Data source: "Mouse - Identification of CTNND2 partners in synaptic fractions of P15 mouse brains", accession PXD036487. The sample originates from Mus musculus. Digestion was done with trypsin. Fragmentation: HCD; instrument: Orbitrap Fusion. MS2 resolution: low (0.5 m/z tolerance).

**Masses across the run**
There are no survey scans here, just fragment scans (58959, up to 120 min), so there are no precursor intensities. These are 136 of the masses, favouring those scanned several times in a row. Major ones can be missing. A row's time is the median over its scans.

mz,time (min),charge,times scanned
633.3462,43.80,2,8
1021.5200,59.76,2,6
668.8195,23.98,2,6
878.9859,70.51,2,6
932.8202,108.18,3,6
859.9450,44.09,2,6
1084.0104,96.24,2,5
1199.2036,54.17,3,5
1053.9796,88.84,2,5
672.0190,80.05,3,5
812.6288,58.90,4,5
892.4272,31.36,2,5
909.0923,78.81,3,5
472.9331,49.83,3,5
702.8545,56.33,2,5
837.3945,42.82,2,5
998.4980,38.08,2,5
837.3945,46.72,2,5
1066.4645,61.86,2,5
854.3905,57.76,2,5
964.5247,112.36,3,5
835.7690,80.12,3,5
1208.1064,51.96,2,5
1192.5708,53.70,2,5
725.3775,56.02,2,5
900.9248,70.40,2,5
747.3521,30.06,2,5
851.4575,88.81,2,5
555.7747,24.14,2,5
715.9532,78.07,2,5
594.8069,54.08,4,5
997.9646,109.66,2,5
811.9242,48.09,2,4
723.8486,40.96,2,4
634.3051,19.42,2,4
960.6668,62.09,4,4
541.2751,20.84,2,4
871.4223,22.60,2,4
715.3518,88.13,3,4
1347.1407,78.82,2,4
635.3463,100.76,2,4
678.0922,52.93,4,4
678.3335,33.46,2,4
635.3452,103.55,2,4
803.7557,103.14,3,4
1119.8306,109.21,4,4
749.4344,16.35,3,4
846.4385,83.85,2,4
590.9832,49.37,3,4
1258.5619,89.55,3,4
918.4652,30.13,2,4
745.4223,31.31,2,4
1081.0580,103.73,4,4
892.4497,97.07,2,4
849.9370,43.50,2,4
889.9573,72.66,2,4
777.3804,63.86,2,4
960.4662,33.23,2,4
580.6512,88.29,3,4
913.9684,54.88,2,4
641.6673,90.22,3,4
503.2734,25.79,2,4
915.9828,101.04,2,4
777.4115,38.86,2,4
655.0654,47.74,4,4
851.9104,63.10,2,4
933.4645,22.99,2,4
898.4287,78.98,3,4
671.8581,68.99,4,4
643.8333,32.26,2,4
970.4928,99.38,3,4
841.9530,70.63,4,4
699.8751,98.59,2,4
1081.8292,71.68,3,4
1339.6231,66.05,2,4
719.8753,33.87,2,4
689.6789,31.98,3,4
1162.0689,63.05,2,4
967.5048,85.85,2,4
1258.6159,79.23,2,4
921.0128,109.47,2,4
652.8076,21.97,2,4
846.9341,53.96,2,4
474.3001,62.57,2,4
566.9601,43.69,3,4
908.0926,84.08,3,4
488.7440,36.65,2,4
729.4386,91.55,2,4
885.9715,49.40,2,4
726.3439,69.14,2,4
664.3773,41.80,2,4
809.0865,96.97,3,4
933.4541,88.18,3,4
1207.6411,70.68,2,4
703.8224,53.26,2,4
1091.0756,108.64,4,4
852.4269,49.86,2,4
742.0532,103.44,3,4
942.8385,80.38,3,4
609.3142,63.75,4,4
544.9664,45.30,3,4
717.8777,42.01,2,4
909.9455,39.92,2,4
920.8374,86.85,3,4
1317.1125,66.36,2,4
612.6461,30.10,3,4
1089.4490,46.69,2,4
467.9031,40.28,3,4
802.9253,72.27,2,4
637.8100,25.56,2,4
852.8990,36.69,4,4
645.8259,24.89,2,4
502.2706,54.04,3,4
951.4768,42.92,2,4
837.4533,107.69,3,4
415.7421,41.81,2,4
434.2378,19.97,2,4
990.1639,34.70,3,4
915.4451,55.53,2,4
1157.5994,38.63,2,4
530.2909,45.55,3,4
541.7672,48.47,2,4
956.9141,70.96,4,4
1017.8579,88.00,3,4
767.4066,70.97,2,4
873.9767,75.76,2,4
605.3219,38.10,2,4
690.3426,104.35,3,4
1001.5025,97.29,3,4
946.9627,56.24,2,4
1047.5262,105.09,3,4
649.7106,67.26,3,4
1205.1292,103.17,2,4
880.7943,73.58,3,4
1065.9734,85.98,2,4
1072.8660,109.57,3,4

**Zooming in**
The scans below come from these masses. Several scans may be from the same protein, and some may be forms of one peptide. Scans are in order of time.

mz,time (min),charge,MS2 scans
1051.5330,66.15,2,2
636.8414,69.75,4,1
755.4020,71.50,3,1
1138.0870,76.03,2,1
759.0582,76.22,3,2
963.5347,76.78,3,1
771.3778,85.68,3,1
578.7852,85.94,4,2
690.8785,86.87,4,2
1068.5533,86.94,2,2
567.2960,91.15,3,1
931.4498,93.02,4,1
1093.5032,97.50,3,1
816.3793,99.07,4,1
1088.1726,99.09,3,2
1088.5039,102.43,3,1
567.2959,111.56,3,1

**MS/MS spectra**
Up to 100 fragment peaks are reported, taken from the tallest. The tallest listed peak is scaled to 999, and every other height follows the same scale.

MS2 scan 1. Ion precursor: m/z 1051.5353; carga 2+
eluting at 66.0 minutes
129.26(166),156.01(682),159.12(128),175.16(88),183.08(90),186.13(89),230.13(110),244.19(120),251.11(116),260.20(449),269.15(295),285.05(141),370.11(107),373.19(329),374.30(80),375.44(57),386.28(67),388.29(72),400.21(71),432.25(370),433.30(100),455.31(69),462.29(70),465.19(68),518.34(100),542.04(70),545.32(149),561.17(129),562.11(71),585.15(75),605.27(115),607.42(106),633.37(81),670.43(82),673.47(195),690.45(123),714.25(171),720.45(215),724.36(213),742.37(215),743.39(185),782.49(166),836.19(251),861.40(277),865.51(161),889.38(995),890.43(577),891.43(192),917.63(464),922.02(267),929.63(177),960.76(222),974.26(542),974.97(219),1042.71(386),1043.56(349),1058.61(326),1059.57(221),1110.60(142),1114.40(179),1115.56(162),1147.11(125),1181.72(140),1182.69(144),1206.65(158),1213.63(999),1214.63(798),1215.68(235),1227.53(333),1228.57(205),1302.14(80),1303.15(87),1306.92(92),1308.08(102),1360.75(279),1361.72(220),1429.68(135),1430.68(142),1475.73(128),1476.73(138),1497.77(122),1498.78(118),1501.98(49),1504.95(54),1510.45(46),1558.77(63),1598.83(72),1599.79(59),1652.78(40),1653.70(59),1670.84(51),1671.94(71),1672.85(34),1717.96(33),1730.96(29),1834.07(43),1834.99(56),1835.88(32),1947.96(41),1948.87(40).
Rank 1: MQIMTHFPGAISDKIYIH (prob. 0.99)
Assignments:
ion	m/z
y1	156.01
y2-H2O	251.11
b2	260.20
y2	269.15
b3	373.19
b3 13C	374.30
y3	432.25
y3 13C	433.30
y4	545.32
b5	605.27
y11 2+	607.42
y5	673.47
a6	714.25
b6-H2O	724.36
b6	742.37
a7	861.40
y15 2+	865.51
b7	889.38
b7 13C	890.43
b16 2+	917.63
y16 2+	922.02
b17 2+	974.26
prec-H2O 2+	1042.71
y9	1059.57
b10	1114.40
y11	1213.63
y11 13C	1214.63
b11	1227.53
b11 13C	1228.57
y12	1360.75
y12 13C	1361.72
b13	1429.68
b13 13C	1430.68
y13	1497.77
y13 13C	1498.78
y14	1598.83
y14 13C	1599.79
b15-H2O	1652.78
b15-NH3	1653.70
b15	1670.84
b16	1834.07
b16 13C	1834.99

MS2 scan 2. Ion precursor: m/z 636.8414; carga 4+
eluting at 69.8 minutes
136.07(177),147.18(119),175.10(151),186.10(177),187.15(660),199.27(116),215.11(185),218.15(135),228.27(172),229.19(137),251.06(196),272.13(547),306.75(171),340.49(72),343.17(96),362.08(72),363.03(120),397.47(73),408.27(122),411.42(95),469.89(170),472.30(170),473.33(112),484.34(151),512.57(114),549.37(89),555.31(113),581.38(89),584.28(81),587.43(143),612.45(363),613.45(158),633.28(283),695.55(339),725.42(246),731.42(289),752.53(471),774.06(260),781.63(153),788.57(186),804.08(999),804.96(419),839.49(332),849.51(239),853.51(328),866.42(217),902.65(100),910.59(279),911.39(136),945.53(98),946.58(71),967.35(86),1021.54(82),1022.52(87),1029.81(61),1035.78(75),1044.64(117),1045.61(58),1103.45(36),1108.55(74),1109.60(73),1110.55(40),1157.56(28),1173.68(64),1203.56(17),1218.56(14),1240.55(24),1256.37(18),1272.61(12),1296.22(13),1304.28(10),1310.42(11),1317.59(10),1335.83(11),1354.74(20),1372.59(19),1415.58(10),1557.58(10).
Rank 1: LRTIQLNVCNSEEVEKAVETIR (prob. 0.99)
Assignments:
ion	m/z
y1	175.10
b3 2+	186.10
b5 2+	306.75
a3	343.17
b8 2+	469.89
b4	484.34
a5	584.28
y10 2+	587.43
b5	612.45
b5 13C	613.45
y12 2+	695.55
b6	725.42
y13 2+	752.53
y14 2+	804.08
b7	839.49
y15 2+	853.51
y16 2+ or a8	910.59
y8	945.53
y8 13C	946.58
y17 2+	967.35
y9	1044.64
y9 13C	1045.61
y10	1173.68
b12-NH3	1354.74

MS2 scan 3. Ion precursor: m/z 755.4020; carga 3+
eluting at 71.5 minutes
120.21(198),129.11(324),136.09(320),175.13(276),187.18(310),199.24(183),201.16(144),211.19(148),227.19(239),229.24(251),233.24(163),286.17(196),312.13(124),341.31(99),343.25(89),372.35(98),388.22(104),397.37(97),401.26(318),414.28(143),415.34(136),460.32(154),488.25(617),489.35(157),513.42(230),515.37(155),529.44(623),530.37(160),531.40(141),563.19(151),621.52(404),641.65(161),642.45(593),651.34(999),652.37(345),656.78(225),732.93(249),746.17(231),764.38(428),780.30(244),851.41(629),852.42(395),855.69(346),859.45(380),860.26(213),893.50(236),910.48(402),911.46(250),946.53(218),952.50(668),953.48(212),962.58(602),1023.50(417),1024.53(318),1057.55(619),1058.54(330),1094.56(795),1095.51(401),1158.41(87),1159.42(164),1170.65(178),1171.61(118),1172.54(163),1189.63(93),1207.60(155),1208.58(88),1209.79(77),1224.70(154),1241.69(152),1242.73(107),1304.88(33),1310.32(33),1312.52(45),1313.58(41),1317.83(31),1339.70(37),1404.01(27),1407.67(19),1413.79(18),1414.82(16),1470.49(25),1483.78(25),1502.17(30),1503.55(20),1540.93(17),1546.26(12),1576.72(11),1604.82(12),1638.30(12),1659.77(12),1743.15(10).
Rank 1: KVSVVEPGNFIAATSLYSPER (prob. 0.99)
Assignments:
ion	m/z
imm(F)	120.21
imm(Y)	136.09
y1	175.13
y3 2+	201.16
b2-NH3	211.19
y2-H2O	286.17
y3	401.26
b4	414.28
y4	488.25
y4 13C	489.35
b5	513.42
b10 2+	529.44
b12 2+	621.52
b6	642.45
y5	651.34
y5 13C	652.37
b13 2+	656.78
y6	764.38
y7	851.41
y7 13C	852.42
b9-NH3	893.50
b9	910.48
b9 13C	911.46
y8	952.50
y8 13C	953.48
y9	1023.50
y9 13C	1024.53
b10	1057.55
b10 13C	1058.54
y10	1094.56
y10 13C	1095.51
b11	1170.65
b11 13C	1171.61
y11-H2O	1189.63
y11	1207.60
y11 13C	1208.58
b12-NH3	1224.70
b12	1241.69
b12 13C	1242.73
b14	1413.79
b14 13C	1414.82
b15-NH3	1483.78

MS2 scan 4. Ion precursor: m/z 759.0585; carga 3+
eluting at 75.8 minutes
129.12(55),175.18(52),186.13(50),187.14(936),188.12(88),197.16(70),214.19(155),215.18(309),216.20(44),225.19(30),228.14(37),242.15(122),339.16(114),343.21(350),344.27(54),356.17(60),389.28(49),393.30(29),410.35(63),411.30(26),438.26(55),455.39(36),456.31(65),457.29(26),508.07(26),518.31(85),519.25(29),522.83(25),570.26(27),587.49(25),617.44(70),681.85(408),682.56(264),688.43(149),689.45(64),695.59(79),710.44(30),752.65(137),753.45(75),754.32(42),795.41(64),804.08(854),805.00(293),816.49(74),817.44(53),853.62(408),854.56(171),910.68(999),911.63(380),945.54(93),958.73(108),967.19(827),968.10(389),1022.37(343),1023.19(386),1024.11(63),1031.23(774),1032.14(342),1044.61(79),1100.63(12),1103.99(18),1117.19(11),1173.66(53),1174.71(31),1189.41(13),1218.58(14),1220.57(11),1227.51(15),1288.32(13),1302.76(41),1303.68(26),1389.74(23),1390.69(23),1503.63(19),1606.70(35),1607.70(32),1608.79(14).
Relative to scan 2, this peptide measures about 269.18 Da lighter. Recurring here: scan 2's y9, y10, y10 2+, y12 2+, y13 2+, y14 2+, y15 2+ and y17 2+. Shifted by that mass: scan 2's b4 to 215.18 (b2 here), b5 to 343.21 (b3 here), b6 to 456.31 (b4 here), b7 to 570.26 (b5 here).
Rank 1: TIQLNVCNSEEVEKAVETIR (prob. 0.99)
Assignments:
ion	m/z
y1	175.18
a2	187.14
b2-H2O	197.16
b2	215.18
b3	343.21
y3	389.28
b4-H2O	438.26
b4	456.31
b4 13C	457.29
y4	518.31
y4 13C	519.25
y9 2+	522.83
b5	570.26
y10 2+	587.49
y5	617.44
y6	688.43
y6 13C	689.45
y12 2+	695.59
y13 2+	752.65
y14 2+	804.08
y7	816.49
y15 2+	853.62
y16 2+	910.68
y8	945.54
y17 2+	967.19
y18 2+	1031.23
y9	1044.61
y10	1173.66
y10 13C	1174.71
y11	1302.76
y11 13C	1303.68
y12	1389.74
y12 13C	1390.69
y13	1503.63
y14	1606.70
y14 13C	1607.70

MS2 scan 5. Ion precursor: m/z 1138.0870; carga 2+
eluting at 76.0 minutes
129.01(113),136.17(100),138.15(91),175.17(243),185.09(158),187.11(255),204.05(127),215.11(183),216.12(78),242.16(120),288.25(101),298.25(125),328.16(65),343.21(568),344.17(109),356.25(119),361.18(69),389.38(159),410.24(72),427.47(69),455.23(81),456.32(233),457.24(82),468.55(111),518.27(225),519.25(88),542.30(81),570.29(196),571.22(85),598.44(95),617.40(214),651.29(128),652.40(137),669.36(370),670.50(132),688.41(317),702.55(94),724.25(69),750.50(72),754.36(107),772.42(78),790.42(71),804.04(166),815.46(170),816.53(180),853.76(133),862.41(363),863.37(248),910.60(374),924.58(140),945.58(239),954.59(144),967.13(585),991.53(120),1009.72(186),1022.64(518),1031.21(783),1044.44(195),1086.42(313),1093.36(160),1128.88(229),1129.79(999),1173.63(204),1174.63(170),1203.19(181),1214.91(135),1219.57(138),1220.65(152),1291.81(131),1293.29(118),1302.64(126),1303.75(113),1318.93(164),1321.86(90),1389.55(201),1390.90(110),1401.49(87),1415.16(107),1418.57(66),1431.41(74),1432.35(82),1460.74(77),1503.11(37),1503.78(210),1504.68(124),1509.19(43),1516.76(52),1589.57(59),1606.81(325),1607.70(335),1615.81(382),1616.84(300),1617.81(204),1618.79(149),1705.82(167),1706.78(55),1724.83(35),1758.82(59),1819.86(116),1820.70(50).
Same neutral mass as scan 4, at another charge and at about the same time. Shared peaks include scan 4's y10, y11, y13, y14, y14 2+, y16 2+, y17 2+ and y18 2+.
Rank 1: TIQLNVCNSEEVEKAVETIR (prob. 0.99)
Assignments:
ion	m/z
y1	175.17
a2	187.11
b2	215.11
y2	288.25
b3	343.21
y3	389.38
b4	456.32
b4 13C	457.24
y4	518.27
y4 13C	519.25
a5	542.30
b5	570.29
b5 13C	571.22
y5	617.40
b6-NH3	652.40
b6	669.36
b6 13C	670.50
y6	688.41
b7-H2O	754.36
b7	772.42
y14 2+	804.04
y7	816.53
y16 2+	910.60
y8	945.58
y17 2+	967.13
y18 2+	1031.21
y10	1173.63
y10 13C	1174.63
y11	1302.64
y11 13C	1303.75
y13	1503.78
y13 13C	1504.68
y14	1606.81
y14 13C	1607.70
y15	1705.82
y15 13C	1706.78
y16	1819.86
y16 13C	1820.70

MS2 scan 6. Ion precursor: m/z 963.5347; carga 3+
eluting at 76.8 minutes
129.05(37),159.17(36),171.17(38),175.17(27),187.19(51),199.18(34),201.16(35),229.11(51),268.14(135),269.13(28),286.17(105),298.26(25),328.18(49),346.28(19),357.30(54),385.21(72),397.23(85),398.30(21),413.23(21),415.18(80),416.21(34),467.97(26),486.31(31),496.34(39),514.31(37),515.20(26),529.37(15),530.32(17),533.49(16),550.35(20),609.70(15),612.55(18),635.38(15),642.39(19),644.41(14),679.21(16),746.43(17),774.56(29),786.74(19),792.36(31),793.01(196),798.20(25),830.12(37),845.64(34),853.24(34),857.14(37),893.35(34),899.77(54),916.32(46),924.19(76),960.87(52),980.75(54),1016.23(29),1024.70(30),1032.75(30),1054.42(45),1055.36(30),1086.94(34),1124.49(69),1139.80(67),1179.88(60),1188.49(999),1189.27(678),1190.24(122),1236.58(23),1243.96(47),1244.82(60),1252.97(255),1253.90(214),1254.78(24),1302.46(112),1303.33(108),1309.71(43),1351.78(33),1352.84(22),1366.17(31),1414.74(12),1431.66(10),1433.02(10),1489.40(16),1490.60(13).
Rank 1: VSVVEPGNFIAATSLYSPERIQAIAKK (prob. 0.90)
Assignments:
ion	m/z
a2	159.17
b2	187.19
b3-H2O	268.14
b3	286.17
y3-H2O	328.18
y3	346.28
b4	385.21
b5-H2O	496.34
b5	514.31
y5	530.32
y15 2+	853.24
y17 2+	924.19
y18 2+	980.75
y21 2+	1139.80
y22 2+	1188.49
y23 2+	1252.97
y24 2+	1302.46
y25 2+	1351.78

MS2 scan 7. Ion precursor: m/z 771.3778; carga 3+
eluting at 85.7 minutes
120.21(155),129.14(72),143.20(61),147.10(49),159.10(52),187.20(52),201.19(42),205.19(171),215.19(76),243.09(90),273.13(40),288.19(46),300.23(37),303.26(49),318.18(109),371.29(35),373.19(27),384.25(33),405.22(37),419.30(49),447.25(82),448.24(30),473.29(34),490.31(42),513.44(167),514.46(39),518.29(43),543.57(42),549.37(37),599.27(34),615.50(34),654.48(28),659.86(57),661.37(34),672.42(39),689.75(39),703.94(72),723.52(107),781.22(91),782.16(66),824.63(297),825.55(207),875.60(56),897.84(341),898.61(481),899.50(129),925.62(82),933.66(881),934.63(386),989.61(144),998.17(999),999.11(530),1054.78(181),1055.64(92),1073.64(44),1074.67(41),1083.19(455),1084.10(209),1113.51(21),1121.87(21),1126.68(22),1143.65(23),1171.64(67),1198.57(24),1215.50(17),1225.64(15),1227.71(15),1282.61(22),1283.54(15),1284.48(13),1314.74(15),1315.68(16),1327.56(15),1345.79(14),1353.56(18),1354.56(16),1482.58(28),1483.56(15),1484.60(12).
Rank 1: FGIEAFSDCLRYEMHPLGVK (prob. 0.99)
Assignments:
ion	m/z
imm(F)	120.21
y1-H2O	129.14
y1	147.10
b2-H2O	187.20
b2	205.19
b3-H2O	300.23
y3	303.26
b3	318.18
b4	447.25
b4 13C	448.24
a5	490.31
y5	513.44
y5 13C	514.46
b5	518.29
y10 2+	615.50
y12 2+	723.52
y13 2+ or y7	781.22
y14 2+	824.63
y15 2+	897.84
y16 2+	933.66
y17 2+	998.17
y18 2+	1054.78
y9	1073.64
y19 2+	1083.19

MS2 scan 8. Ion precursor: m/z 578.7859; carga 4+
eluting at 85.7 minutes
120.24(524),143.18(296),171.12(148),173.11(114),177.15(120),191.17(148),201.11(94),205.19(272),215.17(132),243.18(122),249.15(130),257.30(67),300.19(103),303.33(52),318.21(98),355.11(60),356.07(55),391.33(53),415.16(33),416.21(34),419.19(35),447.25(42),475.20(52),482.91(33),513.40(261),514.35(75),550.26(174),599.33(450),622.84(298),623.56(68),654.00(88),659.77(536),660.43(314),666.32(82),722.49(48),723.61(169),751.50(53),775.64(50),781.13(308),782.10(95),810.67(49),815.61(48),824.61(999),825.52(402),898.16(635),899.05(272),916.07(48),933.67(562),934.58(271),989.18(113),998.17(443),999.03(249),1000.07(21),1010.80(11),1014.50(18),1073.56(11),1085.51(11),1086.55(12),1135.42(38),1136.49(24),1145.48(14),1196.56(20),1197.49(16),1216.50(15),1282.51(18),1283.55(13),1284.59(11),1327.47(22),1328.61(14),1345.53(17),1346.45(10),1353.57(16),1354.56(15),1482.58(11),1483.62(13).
The same neutral mass as scan 7, at another charge and at about the same time. Recurring here: that scan's b4, y3, y5, y12 2+, y14 2+, y15 2+, y16 2+ and y17 2+.
Rank 1: FGIEAFSDCLRYEMHPLGVK (prob. 0.99)
Assignments:
ion	m/z
imm(F)	120.24
a2	177.15
b2	205.19
y5 2+	257.30
b3-H2O	300.19
y3	303.33
b3	318.21
y7 2+	391.33
y4	416.21
a4	419.19
b4	447.25
y12 3+	482.91
y5	513.40
y5 13C	514.35
y14 3+	550.26
y15 3+	599.33
y16 3+	622.84
y19 3+	722.49
y12 2+	723.61
y13 2+	781.13
y14-H2O 2+	815.61
y14 2+	824.61
y15 2+	898.16
y16 2+	933.67
y17-H2O 2+	989.18
y17 2+	998.17

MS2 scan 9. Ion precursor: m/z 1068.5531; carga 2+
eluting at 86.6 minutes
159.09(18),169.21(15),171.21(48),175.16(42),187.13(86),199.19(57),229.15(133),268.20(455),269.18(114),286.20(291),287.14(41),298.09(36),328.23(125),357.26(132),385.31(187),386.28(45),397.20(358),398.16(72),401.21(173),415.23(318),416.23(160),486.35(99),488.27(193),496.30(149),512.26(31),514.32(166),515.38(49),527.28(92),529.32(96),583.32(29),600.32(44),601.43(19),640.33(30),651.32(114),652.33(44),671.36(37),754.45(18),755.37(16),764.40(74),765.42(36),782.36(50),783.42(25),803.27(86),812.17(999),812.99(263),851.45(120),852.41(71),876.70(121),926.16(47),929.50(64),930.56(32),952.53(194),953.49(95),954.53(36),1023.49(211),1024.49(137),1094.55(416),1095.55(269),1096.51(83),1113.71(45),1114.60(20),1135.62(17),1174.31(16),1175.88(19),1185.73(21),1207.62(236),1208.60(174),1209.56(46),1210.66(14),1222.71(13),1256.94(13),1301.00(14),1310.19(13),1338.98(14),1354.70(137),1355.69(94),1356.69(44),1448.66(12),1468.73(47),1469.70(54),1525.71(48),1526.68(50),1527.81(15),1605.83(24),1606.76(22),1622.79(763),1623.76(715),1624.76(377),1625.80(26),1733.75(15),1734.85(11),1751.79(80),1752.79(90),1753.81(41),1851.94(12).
Compared with scan 3, this peptide measures about 128.09 Da lighter. Recurring here: scan 3's y3, y4, y5, y7, y8, y9, y10 and y11. Shifted by that mass: scan 3's b4 to 286.20 (b3 here), b5 to 385.31 (b4 here), b6 to 514.32 (b5 here), b9 to 782.36 (b8 here), b10 to 929.50 (b9 here).
Rank 1: VSVVEPGNFIAATSLYSPER (prob. 0.99)
Assignments:
ion	m/z
a2	159.09
y1	175.16
b2	187.13
b3-H2O	268.20
b3	286.20
a4	357.26
b4	385.31
b4 13C	386.28
y3	401.21
a5	486.35
y4	488.27
b5-H2O	496.30
b5	514.32
b5 13C	515.38
a6	583.32
a7	640.33
y5	651.32
y5 13C	652.33
b8	782.36
b8 13C	783.42
y15 2+	812.17
y7	851.45
y7 13C	852.41
y16 2+	876.70
y17 2+	926.16
b9	929.50
b9 13C	930.56
y8	952.53
y8 13C	953.49
y9	1023.49
y9 13C	1024.49
y10	1094.55
b11	1113.71
b11 13C	1114.60
y11	1207.62
y11 13C	1208.60
y12	1354.70
y14	1525.71
y14 13C	1526.68
y15-NH3	1605.83
y15-NH3 13C	1606.76
y15	1622.79
y15 13C	1623.76
y16	1751.79
y16 13C	1752.79

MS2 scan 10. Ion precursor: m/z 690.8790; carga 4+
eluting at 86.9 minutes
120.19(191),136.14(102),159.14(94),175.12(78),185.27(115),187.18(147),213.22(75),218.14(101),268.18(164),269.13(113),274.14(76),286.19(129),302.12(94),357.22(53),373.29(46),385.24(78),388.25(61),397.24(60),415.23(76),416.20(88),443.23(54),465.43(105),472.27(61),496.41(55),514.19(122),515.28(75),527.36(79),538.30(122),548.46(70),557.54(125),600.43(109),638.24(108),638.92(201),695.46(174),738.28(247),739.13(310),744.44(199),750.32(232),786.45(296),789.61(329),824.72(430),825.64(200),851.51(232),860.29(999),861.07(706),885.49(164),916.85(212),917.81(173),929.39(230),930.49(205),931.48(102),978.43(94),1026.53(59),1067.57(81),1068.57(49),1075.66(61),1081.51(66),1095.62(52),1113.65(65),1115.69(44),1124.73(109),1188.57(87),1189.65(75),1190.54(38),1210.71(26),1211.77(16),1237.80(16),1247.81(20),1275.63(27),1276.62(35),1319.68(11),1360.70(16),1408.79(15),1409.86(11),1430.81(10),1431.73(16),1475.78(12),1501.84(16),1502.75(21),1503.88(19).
Against scan 6, the neutral mass is about 128.10 Da lighter. Shared peaks include scan 6's b2, b3 and b5. Moved by the same mass, divided by the ion's charge: that scan's y3 to 218.14 (y2 here), y17 2+ to 860.29 (y16 2+ here), y21 2+ to 1075.66 (y20 2+ here), y23 2+ to 1188.57 (y22 2+ here).
Rank 1: VSVVEPGNFIAATSLYSPERIQAIAK (prob. 0.90)
Assignments:
ion	m/z
imm(F)	120.19
imm(Y)	136.14
a2	159.14
b2	187.18
y2	218.14
b3-H2O	268.18
b3	286.19
a4	357.22
b5	514.19
y11 2+	638.24
y13 2+	738.28
y15 2+	824.72
y16 2+	860.29
y17 2+ or b18 2+	916.85
b9	929.39
y20 2+	1075.66
b11	1113.65
y22 2+	1188.57
y11	1275.63
y13	1475.78

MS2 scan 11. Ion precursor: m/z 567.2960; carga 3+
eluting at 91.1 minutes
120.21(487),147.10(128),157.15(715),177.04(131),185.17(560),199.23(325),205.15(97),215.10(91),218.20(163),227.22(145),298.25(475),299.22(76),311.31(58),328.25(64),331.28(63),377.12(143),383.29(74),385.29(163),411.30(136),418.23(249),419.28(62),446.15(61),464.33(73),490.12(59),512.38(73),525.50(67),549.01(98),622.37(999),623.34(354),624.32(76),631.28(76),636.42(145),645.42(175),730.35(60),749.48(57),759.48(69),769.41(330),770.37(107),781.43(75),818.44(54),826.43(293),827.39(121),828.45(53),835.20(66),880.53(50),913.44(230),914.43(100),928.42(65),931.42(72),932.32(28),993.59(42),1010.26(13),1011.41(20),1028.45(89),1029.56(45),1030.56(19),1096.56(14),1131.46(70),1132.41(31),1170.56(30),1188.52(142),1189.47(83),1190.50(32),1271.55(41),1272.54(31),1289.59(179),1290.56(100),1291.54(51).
Rank 1: AILITGCDSGFGFSLAK (prob. 0.99)
Assignments:
ion	m/z
imm(F)	120.21
y1	147.10
a2	157.15
b2	185.17
y2	218.20
b3	298.25
y3	331.28
a4	383.29
y7 2+ or b8-H2O 2+	385.29
b4	411.30
y4	418.23
y4 13C	419.28
b5	512.38
y6	622.37
y6 13C	623.34
y13-H2O 2+	636.42
y13 2+	645.42
y15-H2O 2+	749.48
y7	769.41
y7 13C	770.37
y8	826.43
y8 13C	827.39
y9	913.44
y9 13C	914.43
b10	931.42
b10 13C	932.32
y10	1028.45
y10 13C	1029.56
y11	1131.46
y11 13C	1132.41
y12-H2O	1170.56
y12	1188.52
y12 13C	1189.47
y13-H2O	1271.55
y13	1289.59
y13 13C	1290.56

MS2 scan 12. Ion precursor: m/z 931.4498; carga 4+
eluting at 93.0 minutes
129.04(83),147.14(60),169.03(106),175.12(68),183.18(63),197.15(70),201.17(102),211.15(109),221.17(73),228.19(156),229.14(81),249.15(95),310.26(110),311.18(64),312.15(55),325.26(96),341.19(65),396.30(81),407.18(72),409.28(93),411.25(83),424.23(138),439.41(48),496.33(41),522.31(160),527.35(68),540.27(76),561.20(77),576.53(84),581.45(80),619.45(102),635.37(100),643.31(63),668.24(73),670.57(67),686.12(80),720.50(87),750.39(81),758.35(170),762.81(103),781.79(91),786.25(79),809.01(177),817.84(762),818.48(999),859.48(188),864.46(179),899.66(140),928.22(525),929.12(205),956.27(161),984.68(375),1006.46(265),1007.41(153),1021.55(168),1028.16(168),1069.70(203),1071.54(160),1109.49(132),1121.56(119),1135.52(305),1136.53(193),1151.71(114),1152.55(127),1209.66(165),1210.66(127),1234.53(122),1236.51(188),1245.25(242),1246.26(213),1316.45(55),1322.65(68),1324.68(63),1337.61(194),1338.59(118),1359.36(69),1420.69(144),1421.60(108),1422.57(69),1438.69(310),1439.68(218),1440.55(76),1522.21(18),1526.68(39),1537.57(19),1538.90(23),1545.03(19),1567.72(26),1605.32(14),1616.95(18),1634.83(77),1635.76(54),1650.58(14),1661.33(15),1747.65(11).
Rank 1: SGLKDPEKGMWGLVNNAGISTFGEVEFTSMETYK (prob. 0.98)
Assignments:
ion	m/z
y1-H2O	129.04
y1	147.14
y2	310.26
y3	411.25
b10 2+ or y4-H2O	522.31
y4	540.27
b6-NH3	581.45
b14 2+	750.39
y6	758.35
y7	859.48
b17 2+	899.66
b18 2+	928.22
b19 2+	984.68
y8	1006.46
y8 13C	1007.41
b20 2+	1028.16
b21-H2O 2+	1069.70
y9	1135.52
y9 13C	1136.53
b22 2+	1152.55
y10	1234.53
b24 2+	1245.25
b26 2+	1359.36
y12	1420.69
y12 13C	1421.60
b29 2+	1526.68
y13	1567.72

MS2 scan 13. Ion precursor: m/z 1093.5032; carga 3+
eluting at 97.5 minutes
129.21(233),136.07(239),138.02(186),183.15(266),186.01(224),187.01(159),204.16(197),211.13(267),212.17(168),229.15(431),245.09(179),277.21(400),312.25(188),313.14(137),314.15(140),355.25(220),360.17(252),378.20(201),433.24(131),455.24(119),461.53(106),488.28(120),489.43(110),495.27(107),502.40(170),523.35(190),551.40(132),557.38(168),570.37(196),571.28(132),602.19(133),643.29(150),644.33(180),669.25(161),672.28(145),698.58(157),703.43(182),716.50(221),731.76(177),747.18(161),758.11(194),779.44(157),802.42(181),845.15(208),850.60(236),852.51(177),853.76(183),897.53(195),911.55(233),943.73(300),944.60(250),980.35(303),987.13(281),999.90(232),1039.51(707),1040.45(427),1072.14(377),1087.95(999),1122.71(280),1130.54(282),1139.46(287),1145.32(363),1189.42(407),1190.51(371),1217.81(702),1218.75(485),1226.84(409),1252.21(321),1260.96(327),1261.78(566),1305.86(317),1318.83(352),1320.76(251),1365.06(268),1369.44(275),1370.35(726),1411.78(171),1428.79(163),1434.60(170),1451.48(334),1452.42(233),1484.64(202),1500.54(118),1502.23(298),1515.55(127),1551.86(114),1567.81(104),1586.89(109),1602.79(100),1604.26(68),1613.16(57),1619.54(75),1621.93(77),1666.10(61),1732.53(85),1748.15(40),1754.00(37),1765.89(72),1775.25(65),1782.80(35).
Rank 1: M(ox)ETYCNSGSTDTSSVINAVTHALTAATPYTR (prob. 0.90)
Assignments:
ion	m/z
imm(Y)	136.07
b2	277.21
b3-H2O	360.17
b3	378.20
b5	644.33
b6	758.11
y7	779.44
b7	845.15
y16 2+	850.60
y18 2+	943.73
y19 2+	987.13
b20 2+	1039.51
y22 2+	1145.32
y23 2+	1189.42
y24 2+	1217.81
y25 2+	1260.96
b28-H2O 2+	1411.78
y28 2+	1451.48
y15	1586.89

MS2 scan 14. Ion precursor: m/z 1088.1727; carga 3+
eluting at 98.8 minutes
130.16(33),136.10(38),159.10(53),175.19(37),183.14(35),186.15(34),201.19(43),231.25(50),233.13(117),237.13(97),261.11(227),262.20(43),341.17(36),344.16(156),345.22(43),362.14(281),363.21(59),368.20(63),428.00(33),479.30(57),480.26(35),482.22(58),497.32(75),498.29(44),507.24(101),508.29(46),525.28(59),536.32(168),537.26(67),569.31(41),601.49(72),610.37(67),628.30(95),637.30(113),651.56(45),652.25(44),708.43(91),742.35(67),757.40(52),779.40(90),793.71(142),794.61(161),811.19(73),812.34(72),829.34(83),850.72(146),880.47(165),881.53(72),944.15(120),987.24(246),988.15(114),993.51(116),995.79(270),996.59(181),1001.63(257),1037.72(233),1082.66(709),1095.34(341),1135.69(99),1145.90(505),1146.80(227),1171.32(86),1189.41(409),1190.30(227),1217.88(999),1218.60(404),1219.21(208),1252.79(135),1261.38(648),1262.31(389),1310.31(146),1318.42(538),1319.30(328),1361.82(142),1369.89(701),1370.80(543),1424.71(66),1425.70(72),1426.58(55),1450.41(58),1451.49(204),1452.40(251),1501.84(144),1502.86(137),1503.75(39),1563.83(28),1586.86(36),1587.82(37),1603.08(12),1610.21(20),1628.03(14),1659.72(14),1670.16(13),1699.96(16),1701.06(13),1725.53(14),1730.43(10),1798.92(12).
Against scan 13, the neutral mass is about 15.99 Da lighter. Recurring here: that scan's y7, y15, y16 2+, y19 2+, y24 2+, y25 2+ and y28 2+. Shifted by that mass: scan 13's b2 to 261.11, b3 to 362.14, b5 to 628.30, b6 to 742.35, b7 to 829.34.
Rank 1: METYCNSGSTDTSSVINAVTHALTAATPYTR (prob. 0.99)
Assignments:
ion	m/z
imm(Y)	136.10
y1	175.19
a2	233.13
b2	261.11
b3-H2O	344.16
b3	362.14
b3 13C	363.21
b4-H2O	507.24
b4-H2O 13C	508.29
b4	525.28
y4	536.32
y4 13C	537.26
y11 2+	601.49
b5	628.30
y5	637.30
y6	708.43
b6	742.35
y7	779.40
b7-H2O	811.19
b7	829.34
y16 2+	850.72
y8	880.47
y8 13C	881.53
y19 2+	987.24
y9	993.51
y29 3+	1001.63
y20 2+	1037.72
y21 2+	1095.34
b22 2+	1135.69
y22 2+	1145.90
b11-H2O	1171.32
b11 or y23 2+	1189.41
y24 2+	1217.88
y25 2+	1261.38
y26 2+	1318.42
y27 2+	1369.89
y28 2+	1451.49
y29 2+	1501.84
b15	1563.83
y15	1586.86
y15 13C	1587.82
y16	1699.96
y16 13C	1701.06
y17	1798.92

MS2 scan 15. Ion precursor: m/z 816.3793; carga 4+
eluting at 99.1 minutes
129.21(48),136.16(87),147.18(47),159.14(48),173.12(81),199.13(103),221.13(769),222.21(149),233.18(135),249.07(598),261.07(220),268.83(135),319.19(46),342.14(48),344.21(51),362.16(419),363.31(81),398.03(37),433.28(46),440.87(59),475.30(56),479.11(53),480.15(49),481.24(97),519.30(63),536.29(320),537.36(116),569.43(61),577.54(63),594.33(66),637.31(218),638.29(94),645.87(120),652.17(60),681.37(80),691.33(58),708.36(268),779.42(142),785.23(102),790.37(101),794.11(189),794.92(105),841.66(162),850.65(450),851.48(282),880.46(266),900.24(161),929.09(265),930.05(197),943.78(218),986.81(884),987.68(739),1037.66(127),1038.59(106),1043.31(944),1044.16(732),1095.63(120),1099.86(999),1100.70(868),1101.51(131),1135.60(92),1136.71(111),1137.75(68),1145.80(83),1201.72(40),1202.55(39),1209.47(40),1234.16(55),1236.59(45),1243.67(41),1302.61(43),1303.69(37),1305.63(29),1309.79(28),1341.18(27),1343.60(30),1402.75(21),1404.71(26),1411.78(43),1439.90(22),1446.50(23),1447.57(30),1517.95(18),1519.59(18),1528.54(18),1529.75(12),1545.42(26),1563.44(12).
The same neutral mass as scan 14, at another charge and at about the same time. The peaks in common include that scan's y5, y6, y7, y8, y16 2+, y19 2+, y20 2+ and y22 2+.
Rank 1: METYCNSGSTDTSSVINAVTHALTAATPYTR (prob. 0.99)
Assignments:
ion	m/z
imm(Y)	136.16
a2	233.18
b2	261.07
y4 2+	268.83
y5 2+	319.19
b3-H2O	344.21
b3	362.16
b3 13C	363.31
y8 2+	440.87
y4-NH3	519.30
y4	536.29
y4 13C	537.36
y5	637.31
y5 13C	638.29
b12 2+	645.87
y6-NH3	691.33
y6	708.36
y7	779.42
y15 2+	794.11
y16-H2O 2+	841.66
y16 2+	850.65
y8	880.46
y17 2+	900.24
y18 2+	943.78
y19 2+	986.81
y20 2+	1037.66
b21 2+	1099.86
b22 2+	1135.60
y22-H2O 2+	1136.71
y22 2+	1145.80
y11	1201.72
y12	1302.61
y12 13C	1303.69
b14-H2O	1446.50
b14-NH3	1447.57

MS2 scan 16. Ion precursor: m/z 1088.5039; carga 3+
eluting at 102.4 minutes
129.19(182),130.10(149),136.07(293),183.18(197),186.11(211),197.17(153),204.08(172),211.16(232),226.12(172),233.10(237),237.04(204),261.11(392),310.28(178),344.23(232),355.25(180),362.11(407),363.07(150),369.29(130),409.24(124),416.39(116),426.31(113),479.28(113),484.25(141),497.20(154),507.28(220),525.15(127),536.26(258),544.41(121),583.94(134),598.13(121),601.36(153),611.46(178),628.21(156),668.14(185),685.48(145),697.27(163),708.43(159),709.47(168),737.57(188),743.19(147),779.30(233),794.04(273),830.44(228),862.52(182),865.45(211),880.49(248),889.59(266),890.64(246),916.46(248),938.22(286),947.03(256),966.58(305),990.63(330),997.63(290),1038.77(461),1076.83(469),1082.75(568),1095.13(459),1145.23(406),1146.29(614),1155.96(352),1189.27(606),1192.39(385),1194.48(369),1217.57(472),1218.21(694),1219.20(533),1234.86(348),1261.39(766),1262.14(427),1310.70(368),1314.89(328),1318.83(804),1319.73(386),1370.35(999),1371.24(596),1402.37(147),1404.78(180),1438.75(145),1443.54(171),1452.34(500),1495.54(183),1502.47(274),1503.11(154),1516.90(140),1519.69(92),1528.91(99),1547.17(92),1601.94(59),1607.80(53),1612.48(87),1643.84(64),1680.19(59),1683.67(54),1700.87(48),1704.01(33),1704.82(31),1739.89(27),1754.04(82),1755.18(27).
Against scan 14, the neutral mass is about 0.99 Da heavier. The peaks in common include that scan's y7, y8, y11 2+, y21 2+, y24 2+, y25 2+, y26 2+ and y27 2+.
Rank 1: METYCN(deam)SGSTDTSSVINAVTHALTAATPYTR (prob. 0.85); alternatively METYCNSGSTDTSSVINAVTHALTAATPYTR as its M+1 isotope (prob. 0.10)
Assignments (top candidate):
ion	m/z
imm(Y)	136.07
a2	233.10
b2	261.11
b3-H2O	344.23
b3	362.11
a4 or y9 2+	497.20
b4-H2O	507.28
b4	525.15
y4	536.26
y11 2+	601.36
b5	628.21
y6	708.43
b6	743.19
y7	779.30
y15 2+	794.04
b7 or b16-H2O 2+	830.44
y8-H2O	862.52
y8	880.49
prec-H2O 3+	1082.75
y21 2+	1095.13
y23 2+	1189.27
b23 2+	1192.39
y24 2+	1217.57
y25 2+	1261.39
y26 2+	1318.83
y27 2+	1370.35
y29 2+	1502.47

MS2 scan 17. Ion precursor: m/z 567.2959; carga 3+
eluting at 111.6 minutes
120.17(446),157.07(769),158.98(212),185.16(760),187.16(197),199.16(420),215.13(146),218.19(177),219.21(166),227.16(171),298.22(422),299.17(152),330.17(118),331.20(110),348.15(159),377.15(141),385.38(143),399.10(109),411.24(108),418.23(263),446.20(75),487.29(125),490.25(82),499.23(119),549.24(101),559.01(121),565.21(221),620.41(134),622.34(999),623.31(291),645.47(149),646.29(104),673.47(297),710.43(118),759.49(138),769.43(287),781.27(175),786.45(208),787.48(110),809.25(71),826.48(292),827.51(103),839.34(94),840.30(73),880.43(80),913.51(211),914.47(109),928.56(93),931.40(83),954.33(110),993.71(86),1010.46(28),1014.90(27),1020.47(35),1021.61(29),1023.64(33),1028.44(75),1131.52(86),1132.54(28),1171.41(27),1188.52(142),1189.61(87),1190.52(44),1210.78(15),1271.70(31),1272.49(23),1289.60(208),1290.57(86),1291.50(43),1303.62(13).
Same precursor as scan 11, but 20 min later. The peaks in common include scan 11's y7, y8, y9, y10, y11, y12, y13 and y13 2+.
Rank 1: AILITGCDSGFGFSLAK (prob. 0.99)
Assignments:
ion	m/z
imm(F)	120.17
a2	157.07
b2	185.16
y2	218.19
b3	298.22
y3	331.20
y7 2+ or b8-H2O 2+	385.38
b4	411.24
y4	418.23
y5	565.21
y6	622.34
y6 13C	623.31
y13 2+	645.47
y7	769.43
y8	826.48
y8 13C	827.51
y9	913.51
y9 13C	914.47
b10	931.40
y10-H2O	1010.46
y10	1028.44
y11	1131.52
y11 13C	1132.54
y12	1188.52
y12 13C	1189.61
y13	1289.60
y13 13C	1290.57

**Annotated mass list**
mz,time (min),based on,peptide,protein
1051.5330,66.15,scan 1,MQIMTHFPGAISDKIYIH,Bdh1
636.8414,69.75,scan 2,LRTIQLNVCNSEEVEKAVETIR,Bdh1
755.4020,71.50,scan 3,KVSVVEPGNFIAATSLYSPER,Bdh1
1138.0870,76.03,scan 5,TIQLNVCNSEEVEKAVETIR,Bdh1
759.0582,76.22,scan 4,TIQLNVCNSEEVEKAVETIR,Bdh1
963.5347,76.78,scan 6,VSVVEPGNFIAATSLYSPERIQAIAKK,Bdh1
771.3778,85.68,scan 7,FGIEAFSDCLRYEMHPLGVK,Bdh1
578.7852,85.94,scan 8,FGIEAFSDCLRYEMHPLGVK,Bdh1
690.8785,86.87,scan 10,VSVVEPGNFIAATSLYSPERIQAIAK,Bdh1
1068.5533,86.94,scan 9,VSVVEPGNFIAATSLYSPER,Bdh1
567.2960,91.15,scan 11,AILITGCDSGFGFSLAK,Bdh1
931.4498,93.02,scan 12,SGLKDPEKGMWGLVNNAGISTFGEVEFTSMETYK,Bdh1
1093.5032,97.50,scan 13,M(ox)ETYCNSGSTDTSSVINAVTHALTAATPYTR,Bdh1
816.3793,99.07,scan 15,METYCNSGSTDTSSVINAVTHALTAATPYTR,Bdh1
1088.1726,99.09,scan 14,METYCNSGSTDTSSVINAVTHALTAATPYTR,Bdh1
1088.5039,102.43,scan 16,METYCN(deam)SGSTDTSSVINAVTHALTAATPYTR (modification uncertain),Bdh1
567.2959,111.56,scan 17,AILITGCDSGFGFSLAK,Bdh1

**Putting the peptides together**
- Scans 1, 2, 3, 4, 5, 6, 7, 8, 9, 10, 11, 12, 13, 14, 15, 16 and 17: 11 peptides of D-beta-hydroxybutyrate dehydrogenase, mitochondrial (Bdh1, Q80XN0). These scans cover residues 57-73, 107-162, 213-259, 284-314 and 326-343 of its 343 residues.